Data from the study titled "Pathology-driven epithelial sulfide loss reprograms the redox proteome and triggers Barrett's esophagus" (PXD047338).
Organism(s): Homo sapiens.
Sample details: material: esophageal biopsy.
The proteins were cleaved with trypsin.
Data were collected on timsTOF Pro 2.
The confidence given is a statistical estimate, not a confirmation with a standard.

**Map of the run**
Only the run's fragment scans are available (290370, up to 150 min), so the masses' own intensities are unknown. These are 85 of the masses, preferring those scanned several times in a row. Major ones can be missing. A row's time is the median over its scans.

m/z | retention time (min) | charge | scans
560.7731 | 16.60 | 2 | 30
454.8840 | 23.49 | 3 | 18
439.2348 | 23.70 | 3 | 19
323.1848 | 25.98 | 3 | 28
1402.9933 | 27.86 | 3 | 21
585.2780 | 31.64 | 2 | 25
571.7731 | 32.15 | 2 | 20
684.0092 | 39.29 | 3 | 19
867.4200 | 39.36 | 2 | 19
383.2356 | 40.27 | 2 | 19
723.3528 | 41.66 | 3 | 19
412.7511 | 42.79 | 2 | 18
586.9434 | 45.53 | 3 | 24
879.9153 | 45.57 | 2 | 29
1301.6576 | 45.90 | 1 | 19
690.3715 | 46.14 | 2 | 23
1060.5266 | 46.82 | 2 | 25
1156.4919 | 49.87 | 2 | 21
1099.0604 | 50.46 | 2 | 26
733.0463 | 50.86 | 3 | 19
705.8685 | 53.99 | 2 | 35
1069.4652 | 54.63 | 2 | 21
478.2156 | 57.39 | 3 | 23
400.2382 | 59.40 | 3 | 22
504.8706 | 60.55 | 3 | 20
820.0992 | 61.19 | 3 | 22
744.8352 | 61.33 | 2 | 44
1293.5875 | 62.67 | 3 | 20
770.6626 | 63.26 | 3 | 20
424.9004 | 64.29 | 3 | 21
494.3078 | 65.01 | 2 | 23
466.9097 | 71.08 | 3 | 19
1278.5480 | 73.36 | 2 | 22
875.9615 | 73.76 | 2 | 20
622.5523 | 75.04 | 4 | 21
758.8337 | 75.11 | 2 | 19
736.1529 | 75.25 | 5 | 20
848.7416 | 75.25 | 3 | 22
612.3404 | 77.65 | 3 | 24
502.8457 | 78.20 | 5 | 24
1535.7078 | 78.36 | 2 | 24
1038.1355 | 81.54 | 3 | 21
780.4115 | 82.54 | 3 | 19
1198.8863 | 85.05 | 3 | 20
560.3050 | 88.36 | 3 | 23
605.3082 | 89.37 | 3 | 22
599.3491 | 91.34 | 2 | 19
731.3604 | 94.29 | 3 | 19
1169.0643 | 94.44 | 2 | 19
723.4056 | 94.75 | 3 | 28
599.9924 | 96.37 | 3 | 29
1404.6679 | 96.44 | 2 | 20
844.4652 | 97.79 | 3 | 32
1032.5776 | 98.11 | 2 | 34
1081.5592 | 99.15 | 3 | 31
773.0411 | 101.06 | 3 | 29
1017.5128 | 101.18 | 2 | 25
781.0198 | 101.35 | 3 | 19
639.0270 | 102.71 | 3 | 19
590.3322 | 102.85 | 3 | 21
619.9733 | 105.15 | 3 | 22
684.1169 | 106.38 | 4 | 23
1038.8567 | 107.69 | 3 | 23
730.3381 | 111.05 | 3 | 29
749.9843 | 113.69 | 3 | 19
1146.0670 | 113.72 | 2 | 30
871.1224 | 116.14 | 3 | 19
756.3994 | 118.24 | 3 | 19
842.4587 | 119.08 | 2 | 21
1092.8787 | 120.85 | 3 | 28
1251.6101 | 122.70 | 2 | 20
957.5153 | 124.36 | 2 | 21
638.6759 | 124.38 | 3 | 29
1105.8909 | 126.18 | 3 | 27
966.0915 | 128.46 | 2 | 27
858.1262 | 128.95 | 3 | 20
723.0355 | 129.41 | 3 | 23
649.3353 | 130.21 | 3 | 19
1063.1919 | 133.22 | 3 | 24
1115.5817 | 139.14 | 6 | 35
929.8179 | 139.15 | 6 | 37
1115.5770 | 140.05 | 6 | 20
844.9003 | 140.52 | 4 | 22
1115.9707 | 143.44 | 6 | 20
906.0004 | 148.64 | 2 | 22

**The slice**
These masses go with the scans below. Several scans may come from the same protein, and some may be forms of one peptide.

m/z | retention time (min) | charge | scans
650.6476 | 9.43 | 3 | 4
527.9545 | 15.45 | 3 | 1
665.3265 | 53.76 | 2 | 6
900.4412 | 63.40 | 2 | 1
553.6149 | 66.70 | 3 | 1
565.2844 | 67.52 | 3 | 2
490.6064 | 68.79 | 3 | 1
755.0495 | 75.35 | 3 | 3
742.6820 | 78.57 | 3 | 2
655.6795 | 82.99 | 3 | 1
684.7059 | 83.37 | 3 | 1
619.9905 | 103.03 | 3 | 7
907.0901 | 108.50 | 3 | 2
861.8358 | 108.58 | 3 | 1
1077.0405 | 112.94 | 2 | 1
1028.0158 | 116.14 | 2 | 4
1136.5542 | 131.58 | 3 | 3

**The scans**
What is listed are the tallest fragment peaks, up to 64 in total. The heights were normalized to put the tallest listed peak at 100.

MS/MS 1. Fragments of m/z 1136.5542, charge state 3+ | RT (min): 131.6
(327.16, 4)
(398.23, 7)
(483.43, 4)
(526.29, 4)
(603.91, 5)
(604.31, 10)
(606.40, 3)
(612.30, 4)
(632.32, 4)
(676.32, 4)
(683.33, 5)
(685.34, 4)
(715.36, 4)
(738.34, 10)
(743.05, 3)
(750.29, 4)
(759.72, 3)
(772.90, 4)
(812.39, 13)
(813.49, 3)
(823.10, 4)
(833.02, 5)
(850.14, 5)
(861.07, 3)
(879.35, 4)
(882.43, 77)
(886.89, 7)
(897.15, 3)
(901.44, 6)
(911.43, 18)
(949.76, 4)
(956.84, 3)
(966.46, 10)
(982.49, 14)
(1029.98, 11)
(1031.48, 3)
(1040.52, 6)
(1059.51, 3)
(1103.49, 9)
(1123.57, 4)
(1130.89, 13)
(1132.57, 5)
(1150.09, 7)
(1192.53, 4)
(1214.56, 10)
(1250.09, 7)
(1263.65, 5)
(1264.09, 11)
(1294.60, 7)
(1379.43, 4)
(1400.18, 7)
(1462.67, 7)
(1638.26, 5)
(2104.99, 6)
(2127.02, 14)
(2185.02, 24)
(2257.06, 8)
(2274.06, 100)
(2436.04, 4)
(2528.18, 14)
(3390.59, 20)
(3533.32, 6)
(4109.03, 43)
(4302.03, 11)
Candidates: {"(ac)-AAGVEAAAEVAATEIKM(ox)EEESGAPGVPSGNGAPGPK": "90%"}
Labelled peaks:
398.23,y4
526.29,y6
612.30,b7
683.33,b8
812.39,b9
911.43,b10
982.49,b11
1029.98,b20²⁺
1130.89,prec-NH3³⁺
1214.56,b25²⁺
1264.09,b26²⁺
2185.02,b22-H2O
2274.06,b23

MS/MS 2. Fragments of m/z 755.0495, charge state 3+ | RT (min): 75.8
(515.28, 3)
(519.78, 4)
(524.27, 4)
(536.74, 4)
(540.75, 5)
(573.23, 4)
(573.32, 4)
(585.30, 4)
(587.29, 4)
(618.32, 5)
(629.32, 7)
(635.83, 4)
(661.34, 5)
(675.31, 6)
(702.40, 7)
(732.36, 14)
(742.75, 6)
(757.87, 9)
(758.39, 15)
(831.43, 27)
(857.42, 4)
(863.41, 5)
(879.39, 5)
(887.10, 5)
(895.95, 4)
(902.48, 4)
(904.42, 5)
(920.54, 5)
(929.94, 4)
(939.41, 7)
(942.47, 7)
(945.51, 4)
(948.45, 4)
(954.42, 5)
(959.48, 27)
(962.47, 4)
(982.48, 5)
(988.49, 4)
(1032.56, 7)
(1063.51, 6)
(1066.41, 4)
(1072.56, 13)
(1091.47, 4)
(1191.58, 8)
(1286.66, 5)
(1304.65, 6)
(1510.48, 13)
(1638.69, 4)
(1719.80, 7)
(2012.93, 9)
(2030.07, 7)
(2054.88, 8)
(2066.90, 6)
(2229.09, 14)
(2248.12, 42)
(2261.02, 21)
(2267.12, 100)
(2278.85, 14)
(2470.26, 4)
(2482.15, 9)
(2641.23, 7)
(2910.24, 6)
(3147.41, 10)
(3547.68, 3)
Candidates: {"EKIWTQEM(diox)LLQVNDQSLR": "30%", "EKIW(diox)TQEMLLQVNDQSLR": "5%"}
Same sequence; the site is what is uncertain.
Labelled peaks (first sequence):
587.29,b9-H2O²⁺
618.32,y5
732.36,y6
757.87,b12-NH3²⁺
831.43,y7
942.47,y8-NH3
959.48,y8
988.49,b16²⁺
1072.56,y9
1191.58,b9
1286.66,b10-H2O
1304.65,b10

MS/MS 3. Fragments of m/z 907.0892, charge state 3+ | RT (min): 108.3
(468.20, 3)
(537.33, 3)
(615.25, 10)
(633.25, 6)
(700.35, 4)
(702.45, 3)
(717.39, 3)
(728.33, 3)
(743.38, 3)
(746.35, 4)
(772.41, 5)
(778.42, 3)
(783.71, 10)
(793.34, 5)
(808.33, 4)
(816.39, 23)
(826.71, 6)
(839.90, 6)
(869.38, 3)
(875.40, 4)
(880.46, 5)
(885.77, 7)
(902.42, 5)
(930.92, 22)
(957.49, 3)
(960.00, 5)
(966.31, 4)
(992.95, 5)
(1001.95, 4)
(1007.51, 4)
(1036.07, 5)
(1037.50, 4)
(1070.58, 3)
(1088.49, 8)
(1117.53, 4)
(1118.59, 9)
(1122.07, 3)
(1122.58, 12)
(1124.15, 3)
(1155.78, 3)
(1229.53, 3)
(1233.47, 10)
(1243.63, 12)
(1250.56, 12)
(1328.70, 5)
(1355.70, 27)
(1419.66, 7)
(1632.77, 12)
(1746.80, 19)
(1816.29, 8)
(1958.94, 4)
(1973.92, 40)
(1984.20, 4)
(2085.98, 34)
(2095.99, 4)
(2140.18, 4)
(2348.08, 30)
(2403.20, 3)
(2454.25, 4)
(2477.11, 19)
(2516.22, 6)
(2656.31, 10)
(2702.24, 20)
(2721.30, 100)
Candidates: {"EIENM(ox)ILNDPDFQHEDLNFLTR": "90%"}
Labelled peaks:
468.20,b4-H2O
615.25,b5-H2O
633.25,b5
728.33,b6-H2O
816.39,y13²⁺
930.92,y15²⁺
1007.51,y8
1088.49,b9
1117.53,y18²⁺
1746.80,y14
1973.92,y16
2348.08,y19
2477.11,y20

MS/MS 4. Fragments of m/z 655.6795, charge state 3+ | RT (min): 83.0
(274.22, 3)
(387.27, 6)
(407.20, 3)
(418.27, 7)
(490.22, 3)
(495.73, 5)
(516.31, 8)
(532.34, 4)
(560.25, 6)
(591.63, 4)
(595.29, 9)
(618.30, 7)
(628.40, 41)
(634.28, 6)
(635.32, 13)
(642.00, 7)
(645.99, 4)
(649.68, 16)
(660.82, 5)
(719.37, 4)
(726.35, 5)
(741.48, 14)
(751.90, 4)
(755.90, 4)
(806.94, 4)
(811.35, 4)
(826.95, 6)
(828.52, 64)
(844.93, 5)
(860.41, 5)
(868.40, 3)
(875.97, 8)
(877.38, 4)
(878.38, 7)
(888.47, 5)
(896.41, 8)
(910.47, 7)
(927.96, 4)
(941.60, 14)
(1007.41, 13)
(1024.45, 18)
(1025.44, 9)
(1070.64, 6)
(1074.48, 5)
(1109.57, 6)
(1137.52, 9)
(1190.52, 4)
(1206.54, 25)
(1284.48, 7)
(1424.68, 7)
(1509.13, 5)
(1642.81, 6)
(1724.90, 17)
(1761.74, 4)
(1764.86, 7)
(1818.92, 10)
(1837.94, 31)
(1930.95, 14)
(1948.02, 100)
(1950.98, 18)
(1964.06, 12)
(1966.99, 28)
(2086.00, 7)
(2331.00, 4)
Candidates: {"QSYKGSPM(ox)EISLPIALSK": "90%"}
Labelled peaks:
418.27,y4
628.40,y6
634.28,b6-NH3
649.68,prec-H2O³⁺
660.82,b12-NH3²⁺
741.48,y7
828.52,y8
877.38,b8-H2O
878.38,b8-NH3
910.47,y17-NH3²⁺
941.60,y9
1007.41,b9-NH3
1024.45,b9
1070.64,y10
1137.52,b10
1206.54,b11-H2O
1818.92,b17

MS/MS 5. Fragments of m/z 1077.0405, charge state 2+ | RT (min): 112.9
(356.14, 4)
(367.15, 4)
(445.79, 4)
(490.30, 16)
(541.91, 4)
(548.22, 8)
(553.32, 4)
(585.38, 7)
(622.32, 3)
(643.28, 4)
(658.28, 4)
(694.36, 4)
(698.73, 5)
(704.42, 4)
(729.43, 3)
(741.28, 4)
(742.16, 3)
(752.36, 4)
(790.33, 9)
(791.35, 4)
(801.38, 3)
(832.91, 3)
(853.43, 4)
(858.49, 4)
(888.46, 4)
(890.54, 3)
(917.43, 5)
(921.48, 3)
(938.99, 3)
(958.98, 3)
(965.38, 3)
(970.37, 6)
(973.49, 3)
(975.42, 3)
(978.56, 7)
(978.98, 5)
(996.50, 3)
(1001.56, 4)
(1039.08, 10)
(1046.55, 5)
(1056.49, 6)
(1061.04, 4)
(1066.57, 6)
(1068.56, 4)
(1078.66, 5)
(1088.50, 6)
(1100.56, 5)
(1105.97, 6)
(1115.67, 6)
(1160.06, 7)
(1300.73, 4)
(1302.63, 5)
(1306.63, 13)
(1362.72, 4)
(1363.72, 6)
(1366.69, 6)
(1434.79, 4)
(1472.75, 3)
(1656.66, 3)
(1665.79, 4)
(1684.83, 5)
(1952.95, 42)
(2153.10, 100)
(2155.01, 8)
Candidates: {"VTPEEYAGQITLM(ox)DVPVFK": "60%"}
Labelled peaks:
490.30,y4
1001.56,y9-CH4SO
1363.72,y12
1434.79,y13
1952.95,y17

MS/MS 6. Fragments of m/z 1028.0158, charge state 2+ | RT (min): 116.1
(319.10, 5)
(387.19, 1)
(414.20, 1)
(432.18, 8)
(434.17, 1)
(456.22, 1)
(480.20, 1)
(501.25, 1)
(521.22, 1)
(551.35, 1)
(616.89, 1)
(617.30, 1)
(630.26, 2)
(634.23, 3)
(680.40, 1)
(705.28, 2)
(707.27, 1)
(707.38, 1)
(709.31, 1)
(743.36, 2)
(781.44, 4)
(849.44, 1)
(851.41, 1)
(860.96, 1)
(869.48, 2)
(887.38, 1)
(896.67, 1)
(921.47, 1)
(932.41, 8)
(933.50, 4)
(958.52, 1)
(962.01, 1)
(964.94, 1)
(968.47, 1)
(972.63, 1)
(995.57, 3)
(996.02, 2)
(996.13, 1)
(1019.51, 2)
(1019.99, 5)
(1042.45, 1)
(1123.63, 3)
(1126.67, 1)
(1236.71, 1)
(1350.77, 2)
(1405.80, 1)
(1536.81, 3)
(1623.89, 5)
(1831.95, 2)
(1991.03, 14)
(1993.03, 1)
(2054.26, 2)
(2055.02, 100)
Candidates: {"(ac)-M(ox)ELSDANLQTLTEYLKK": "99%"}
Labelled peaks:
319.10,b2
432.18,b3
551.35,y4
634.23,b5
680.40,y5
705.28,b6
781.44,y6
932.41,b8
933.50,y16²⁺
995.57,y8
996.02,prec-CH4SO²⁺
1019.51,prec-NH3²⁺
1042.45,b9-H2O
1123.63,y9
1236.71,y10
1350.77,y11
1536.81,y13
2055.02,prec

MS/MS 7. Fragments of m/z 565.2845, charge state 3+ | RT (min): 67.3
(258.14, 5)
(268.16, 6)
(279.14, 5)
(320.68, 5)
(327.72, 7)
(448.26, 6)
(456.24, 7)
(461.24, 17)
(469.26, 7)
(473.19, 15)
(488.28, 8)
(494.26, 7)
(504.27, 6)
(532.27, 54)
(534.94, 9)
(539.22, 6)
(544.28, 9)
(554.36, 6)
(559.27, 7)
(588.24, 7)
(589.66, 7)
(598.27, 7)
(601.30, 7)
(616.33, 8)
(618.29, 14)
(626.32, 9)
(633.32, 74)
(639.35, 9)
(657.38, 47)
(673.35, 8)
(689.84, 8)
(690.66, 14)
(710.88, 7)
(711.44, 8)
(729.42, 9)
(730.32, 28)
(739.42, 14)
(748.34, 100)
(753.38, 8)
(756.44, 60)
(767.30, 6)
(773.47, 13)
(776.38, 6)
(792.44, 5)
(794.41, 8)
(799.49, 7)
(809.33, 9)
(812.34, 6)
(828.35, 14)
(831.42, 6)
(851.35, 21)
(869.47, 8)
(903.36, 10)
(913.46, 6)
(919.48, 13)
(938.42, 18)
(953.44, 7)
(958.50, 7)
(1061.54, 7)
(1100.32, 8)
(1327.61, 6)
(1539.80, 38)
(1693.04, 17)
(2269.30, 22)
Candidates: {"GPIKFNVW(kyn)DTAGQEK": "90%"}
Labelled peaks:
258.14,y2-H2O
268.16,b3
320.68,b6-NH3²⁺
461.24,y4
532.27,y5
633.32,y6
639.35,b6-H2O
657.38,b6
730.32,y7-H2O
739.42,b7-NH3
748.34,y7
756.44,b7
938.42,y8
1061.54,b9
1539.80,y13

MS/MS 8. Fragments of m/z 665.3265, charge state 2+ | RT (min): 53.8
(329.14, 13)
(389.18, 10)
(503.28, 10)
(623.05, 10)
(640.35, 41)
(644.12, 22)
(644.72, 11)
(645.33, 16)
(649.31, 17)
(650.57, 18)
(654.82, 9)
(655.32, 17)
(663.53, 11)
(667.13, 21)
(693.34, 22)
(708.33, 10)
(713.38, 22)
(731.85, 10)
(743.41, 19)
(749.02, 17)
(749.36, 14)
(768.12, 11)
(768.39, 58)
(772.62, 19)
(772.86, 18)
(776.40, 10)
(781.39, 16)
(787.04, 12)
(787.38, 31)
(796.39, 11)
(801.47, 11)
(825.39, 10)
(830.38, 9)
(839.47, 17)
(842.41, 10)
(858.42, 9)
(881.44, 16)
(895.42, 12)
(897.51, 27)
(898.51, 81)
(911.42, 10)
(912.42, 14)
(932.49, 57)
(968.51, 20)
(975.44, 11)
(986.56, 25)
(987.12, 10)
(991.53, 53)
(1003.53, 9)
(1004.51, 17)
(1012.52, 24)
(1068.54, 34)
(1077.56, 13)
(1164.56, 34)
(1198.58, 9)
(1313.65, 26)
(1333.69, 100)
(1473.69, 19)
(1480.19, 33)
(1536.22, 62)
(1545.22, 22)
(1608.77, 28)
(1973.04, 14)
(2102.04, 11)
Candidates: no peptide assigned

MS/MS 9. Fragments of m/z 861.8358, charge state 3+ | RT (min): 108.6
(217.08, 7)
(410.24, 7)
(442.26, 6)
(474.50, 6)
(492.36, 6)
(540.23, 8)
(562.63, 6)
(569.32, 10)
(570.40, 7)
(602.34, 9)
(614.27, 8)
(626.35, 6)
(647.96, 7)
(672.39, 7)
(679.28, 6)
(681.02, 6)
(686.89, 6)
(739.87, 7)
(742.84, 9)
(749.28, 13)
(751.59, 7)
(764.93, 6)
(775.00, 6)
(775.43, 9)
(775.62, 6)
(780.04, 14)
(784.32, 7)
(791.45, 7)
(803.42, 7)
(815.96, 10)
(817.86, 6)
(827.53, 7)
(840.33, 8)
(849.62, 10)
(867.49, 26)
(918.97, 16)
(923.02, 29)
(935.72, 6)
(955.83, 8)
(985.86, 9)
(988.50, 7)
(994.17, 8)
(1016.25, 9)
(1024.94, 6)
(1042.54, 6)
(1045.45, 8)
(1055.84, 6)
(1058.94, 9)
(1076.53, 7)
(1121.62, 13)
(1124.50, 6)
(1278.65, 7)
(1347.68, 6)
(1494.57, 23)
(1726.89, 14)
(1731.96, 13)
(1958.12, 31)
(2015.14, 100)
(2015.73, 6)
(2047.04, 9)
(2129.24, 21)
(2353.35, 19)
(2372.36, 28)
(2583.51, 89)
Candidates: {"IVENLGILTGPQLFSLNKEELKK": "90%"}
Labelled peaks:
569.32,b5
626.35,b6
815.96,y14²⁺
923.02,y16²⁺
1121.62,y20²⁺
1731.96,y15
1958.12,y17
2015.14,y18

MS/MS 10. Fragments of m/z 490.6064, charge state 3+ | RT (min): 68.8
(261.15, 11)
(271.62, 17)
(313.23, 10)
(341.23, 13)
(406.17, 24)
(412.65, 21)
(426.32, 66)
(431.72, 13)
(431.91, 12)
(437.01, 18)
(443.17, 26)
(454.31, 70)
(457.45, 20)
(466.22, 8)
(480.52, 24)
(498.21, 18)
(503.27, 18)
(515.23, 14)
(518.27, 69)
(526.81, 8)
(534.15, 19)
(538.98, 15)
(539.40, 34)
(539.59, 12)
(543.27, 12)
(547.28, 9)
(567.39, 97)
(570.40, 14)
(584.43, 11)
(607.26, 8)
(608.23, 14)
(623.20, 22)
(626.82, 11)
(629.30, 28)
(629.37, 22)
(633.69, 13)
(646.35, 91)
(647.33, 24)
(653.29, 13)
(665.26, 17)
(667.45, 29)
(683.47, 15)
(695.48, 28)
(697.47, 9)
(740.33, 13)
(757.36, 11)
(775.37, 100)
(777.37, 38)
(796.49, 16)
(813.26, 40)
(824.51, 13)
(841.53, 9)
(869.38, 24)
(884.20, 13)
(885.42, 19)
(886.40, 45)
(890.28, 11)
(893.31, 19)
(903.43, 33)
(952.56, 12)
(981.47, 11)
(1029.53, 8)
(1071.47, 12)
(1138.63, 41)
Candidates: {"RLALLQEQWAGGK": "99%"}
Labelled peaks:
261.15,y3
313.23,a3
341.23,b3
426.32,a4
454.31,b4
518.27,y5
539.40,a5
567.39,b5
629.30,y6-NH3
757.36,y7-H2O
775.37,y7
824.51,b7
885.42,y8-H2O
886.40,y8-NH3
903.43,y8
952.56,b8
1138.63,b9

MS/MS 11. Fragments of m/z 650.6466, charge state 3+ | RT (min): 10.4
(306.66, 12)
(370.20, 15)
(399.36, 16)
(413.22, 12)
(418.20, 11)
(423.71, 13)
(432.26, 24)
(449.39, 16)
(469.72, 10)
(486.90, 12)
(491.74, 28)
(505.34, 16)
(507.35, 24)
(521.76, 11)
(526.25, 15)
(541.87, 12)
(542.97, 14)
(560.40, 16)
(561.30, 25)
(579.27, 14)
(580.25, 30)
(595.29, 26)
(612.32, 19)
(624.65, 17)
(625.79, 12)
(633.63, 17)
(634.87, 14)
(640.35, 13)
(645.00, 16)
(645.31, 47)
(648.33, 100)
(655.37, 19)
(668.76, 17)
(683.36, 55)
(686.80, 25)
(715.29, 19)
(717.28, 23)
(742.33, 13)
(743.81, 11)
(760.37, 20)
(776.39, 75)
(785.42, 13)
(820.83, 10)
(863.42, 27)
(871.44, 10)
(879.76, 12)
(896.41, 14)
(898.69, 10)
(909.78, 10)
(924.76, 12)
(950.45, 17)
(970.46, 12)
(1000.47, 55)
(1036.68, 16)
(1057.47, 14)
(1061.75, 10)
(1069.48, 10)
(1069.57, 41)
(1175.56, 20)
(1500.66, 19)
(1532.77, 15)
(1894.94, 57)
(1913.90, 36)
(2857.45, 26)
Candidates: {"RQQQAATSESSQSEASVR": "99%"}
Labelled peaks:
306.66,b5²⁺
413.22,b3
432.26,y4
491.74,b9-H2O²⁺
561.30,y5
579.27,b11-NH3²⁺
595.29,b5-NH3
612.32,b5
625.79,y12-NH3²⁺
648.33,y6
683.36,b6
686.80,b13-NH3²⁺
760.37,y15-H2O²⁺
776.39,y7
863.42,y8
871.44,b8
950.45,y9
1000.47,b9
1069.48,b10-H2O
1500.66,b14-H2O

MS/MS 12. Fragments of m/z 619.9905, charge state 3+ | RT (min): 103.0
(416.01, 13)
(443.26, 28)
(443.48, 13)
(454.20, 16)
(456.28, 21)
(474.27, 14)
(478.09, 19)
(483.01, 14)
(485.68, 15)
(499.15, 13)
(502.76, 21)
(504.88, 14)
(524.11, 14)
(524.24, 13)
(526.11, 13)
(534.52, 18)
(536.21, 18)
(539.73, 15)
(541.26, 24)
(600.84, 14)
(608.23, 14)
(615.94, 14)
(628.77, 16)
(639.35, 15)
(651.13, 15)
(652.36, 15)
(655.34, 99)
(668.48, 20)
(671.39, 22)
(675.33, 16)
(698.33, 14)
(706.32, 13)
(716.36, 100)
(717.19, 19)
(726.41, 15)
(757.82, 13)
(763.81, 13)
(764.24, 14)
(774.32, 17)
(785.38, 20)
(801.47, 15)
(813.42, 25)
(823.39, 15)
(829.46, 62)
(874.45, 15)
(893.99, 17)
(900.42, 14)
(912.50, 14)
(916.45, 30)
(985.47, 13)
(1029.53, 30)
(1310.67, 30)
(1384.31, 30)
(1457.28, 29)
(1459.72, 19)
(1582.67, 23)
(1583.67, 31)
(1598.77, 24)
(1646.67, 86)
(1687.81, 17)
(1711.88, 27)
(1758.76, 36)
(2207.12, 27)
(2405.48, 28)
Candidates: {"DKFPEVIINFPDPAQK": "90%"}
Labelled peaks:
443.26,y4
541.26,y5-NH3
655.34,y6
716.36,b6
785.38,y7-NH3
829.46,b7
916.45,y8
1029.53,y9
1711.88,b15

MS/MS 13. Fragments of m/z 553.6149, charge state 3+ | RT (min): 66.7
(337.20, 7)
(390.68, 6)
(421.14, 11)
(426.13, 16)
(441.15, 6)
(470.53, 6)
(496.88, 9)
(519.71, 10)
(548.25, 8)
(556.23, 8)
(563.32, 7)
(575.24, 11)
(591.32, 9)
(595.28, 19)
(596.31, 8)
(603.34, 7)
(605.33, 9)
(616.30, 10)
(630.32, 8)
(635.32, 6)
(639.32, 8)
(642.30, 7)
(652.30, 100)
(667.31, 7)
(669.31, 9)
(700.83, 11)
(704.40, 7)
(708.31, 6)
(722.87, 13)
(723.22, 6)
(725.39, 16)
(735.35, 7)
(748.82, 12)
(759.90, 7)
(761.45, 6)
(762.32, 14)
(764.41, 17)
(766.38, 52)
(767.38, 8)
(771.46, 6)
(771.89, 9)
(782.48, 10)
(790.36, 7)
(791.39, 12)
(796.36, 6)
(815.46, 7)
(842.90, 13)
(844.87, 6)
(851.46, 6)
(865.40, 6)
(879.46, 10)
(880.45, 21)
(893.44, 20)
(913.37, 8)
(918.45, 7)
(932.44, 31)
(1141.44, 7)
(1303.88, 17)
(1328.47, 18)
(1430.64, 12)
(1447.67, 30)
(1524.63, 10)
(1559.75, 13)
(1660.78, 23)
Candidates: {"VIKDFM(diox)IQGGDFTR": "40%"}
Labelled peaks:
390.68,y7²⁺
426.13,internal-DFM(diox)
595.28,y5
603.34,b5
652.30,y6
766.38,b6
851.46,a7
879.46,b7
893.44,y8
1559.75,y13

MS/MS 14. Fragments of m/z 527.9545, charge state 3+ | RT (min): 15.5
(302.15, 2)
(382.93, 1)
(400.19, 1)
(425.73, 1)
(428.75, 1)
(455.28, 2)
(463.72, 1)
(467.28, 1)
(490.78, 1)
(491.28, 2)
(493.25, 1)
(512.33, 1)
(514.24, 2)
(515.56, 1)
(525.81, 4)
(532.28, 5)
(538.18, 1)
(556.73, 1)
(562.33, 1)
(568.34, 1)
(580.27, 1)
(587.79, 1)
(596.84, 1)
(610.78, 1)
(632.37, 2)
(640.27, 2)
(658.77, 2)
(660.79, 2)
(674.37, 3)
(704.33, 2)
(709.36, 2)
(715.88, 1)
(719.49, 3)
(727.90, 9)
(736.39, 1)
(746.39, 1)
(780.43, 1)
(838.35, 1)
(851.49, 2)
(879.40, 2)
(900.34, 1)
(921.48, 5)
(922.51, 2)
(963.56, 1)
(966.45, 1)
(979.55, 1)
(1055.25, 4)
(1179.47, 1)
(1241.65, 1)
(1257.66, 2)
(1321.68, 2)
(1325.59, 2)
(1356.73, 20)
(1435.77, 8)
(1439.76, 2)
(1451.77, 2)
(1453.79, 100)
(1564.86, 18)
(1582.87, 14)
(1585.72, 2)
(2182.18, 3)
Candidates: {"KPVSRPATAAAAAAGSR": "90%"}
Labelled peaks:
302.15,y3-NH3
525.81,b11²⁺
532.28,y6
596.84,b13²⁺
632.37,b14²⁺
674.37,y8
979.55,b10
1257.66,y14
1356.73,y15
1435.77,y16-H2O
1453.79,y16

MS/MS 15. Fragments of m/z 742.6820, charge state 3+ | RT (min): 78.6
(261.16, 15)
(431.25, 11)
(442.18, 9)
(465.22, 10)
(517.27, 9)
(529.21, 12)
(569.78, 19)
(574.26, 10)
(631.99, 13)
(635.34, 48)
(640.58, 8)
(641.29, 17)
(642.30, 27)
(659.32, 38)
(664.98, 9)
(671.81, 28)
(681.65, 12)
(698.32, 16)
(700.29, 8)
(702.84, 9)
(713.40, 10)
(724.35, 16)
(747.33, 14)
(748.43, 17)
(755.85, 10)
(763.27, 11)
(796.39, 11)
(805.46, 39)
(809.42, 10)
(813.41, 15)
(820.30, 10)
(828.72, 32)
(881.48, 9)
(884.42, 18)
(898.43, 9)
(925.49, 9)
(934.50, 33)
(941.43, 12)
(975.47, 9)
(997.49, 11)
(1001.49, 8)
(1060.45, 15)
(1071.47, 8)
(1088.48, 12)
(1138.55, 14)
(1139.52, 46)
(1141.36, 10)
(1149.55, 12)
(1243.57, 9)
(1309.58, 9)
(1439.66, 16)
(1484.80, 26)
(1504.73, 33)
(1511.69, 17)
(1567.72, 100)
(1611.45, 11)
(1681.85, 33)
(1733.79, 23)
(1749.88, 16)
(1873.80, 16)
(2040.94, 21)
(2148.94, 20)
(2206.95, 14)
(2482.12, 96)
Candidates: {"GIGM(ox)GNIGPAGM(diox)GMEGIGFGINK": "25%", "GIGM(ox)GNIGPAGMGM(diox)EGIGFGINK": "15%"}
Same sequence; the site is what is uncertain.
Labelled peaks (first sequence):
261.16,y2
529.21,b6-NH3
635.34,y6
642.30,b7-NH3
659.32,b7
671.81,y13²⁺
698.32,b8-H2O
748.43,y7
755.85,y15²⁺
805.46,y8
884.42,b10
934.50,y9
1567.72,y16

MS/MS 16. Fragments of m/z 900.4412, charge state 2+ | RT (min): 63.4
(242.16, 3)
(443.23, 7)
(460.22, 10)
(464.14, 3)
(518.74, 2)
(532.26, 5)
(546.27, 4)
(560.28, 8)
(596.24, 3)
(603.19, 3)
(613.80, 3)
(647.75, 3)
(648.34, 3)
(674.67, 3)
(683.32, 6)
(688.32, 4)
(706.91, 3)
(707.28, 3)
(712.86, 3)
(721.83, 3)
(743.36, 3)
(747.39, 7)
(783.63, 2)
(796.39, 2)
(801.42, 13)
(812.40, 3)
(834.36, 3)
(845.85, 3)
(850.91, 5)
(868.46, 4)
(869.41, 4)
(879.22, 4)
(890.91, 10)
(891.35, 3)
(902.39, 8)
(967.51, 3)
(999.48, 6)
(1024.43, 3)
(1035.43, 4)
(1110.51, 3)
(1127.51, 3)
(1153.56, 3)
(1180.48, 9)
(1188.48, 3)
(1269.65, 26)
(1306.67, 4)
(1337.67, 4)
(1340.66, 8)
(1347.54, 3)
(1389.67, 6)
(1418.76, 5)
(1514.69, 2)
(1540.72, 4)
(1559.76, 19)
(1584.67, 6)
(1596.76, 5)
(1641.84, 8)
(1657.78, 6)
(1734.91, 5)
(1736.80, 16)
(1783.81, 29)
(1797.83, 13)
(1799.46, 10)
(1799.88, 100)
Candidates: {"LQAM(ox)APEEILQEQQR": "90%"}
Labelled peaks:
460.22,b4
560.28,y4
688.32,y5
801.42,y6
999.48,b9
1269.65,y10
1340.66,y11
1540.72,y13-H2O
1799.88,prec

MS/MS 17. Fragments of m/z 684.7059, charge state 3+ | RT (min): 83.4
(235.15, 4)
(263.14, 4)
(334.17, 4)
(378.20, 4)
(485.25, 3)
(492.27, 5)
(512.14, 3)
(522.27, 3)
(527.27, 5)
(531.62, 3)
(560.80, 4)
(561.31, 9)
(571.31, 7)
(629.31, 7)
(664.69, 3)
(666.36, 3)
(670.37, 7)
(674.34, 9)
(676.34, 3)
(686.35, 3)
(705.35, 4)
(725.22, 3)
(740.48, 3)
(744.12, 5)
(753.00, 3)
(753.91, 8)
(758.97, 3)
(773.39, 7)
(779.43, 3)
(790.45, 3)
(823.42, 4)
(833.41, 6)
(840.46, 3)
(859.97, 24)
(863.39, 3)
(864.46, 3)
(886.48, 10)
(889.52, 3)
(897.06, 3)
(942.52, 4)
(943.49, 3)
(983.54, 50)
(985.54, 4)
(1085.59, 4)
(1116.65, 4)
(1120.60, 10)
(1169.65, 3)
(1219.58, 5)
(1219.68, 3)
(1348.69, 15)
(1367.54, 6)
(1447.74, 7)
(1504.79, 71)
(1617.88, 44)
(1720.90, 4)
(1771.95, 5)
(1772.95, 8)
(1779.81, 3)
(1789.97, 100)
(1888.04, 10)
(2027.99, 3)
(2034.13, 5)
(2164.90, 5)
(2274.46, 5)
Candidates: {"YVATLGVEVHPLVFHTNR": "99%"}
Labelled peaks:
235.15,a2
263.14,b2
334.17,b3
378.20,y6-H2O²⁺
492.27,y8²⁺
527.27,y4
560.80,y9²⁺
674.34,y5
773.39,y6
859.97,y15²⁺
886.48,y7
983.54,y8
1120.60,y9
1219.68,y10
1348.69,y11
1504.79,y13
1617.88,y14
1771.95,y16-H2O
1772.95,y16-NH3
1789.97,y16

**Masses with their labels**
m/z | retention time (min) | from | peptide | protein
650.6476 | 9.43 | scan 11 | RQQQAATSESSQSEASVR | HUWE1
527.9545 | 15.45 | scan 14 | KPVSRPATAAAAAAGSR | DHX29
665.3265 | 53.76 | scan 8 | unassigned | -
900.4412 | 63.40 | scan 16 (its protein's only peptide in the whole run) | LQAM(ox)APEEILQEQQR | RPAP1 (rests on one peptide)
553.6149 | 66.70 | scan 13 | VIKDFM(diox)IQGGDFTR (only a guess) | PPIB, if the peptide is right
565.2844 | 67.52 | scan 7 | GPIKFNVW(kyn)DTAGQEK | RAN
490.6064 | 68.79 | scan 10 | RLALLQEQWAGGK | SRA1
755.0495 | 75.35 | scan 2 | EKIWTQEM(diox)LLQVNDQSLR (only a guess) | EPS8L2, if the peptide is right
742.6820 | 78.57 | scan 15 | GIGM(ox)GNIGPAGM(diox)GMEGIGFGINK (only a guess) | HNRNPM, if the peptide is right
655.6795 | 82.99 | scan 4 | QSYKGSPM(ox)EISLPIALSK | LTA4H
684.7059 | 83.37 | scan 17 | YVATLGVEVHPLVFHTNR | RAN
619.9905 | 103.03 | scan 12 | DKFPEVIINFPDPAQK | HDLBP
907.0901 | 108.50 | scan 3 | EIENM(ox)ILNDPDFQHEDLNFLTR | ACOX1
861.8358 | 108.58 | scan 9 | IVENLGILTGPQLFSLNKEELKK | EPS8L2
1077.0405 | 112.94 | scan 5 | VTPEEYAGQITLM(ox)DVPVFK (uncertain) | RALGPS2, if the peptide is right
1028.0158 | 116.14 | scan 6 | (ac)-M(ox)ELSDANLQTLTEYLKK | CSE1L
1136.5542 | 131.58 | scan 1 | (ac)-AAGVEAAAEVAATEIKM(ox)EEESGAPGVPSGNGAPGPK | HNRNPM

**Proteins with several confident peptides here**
- Scans 7 and 17: 2 peptides of GTP-binding nuclear protein Ran (RAN, P62826). These scans cover residues 39-71 of its 216 residues.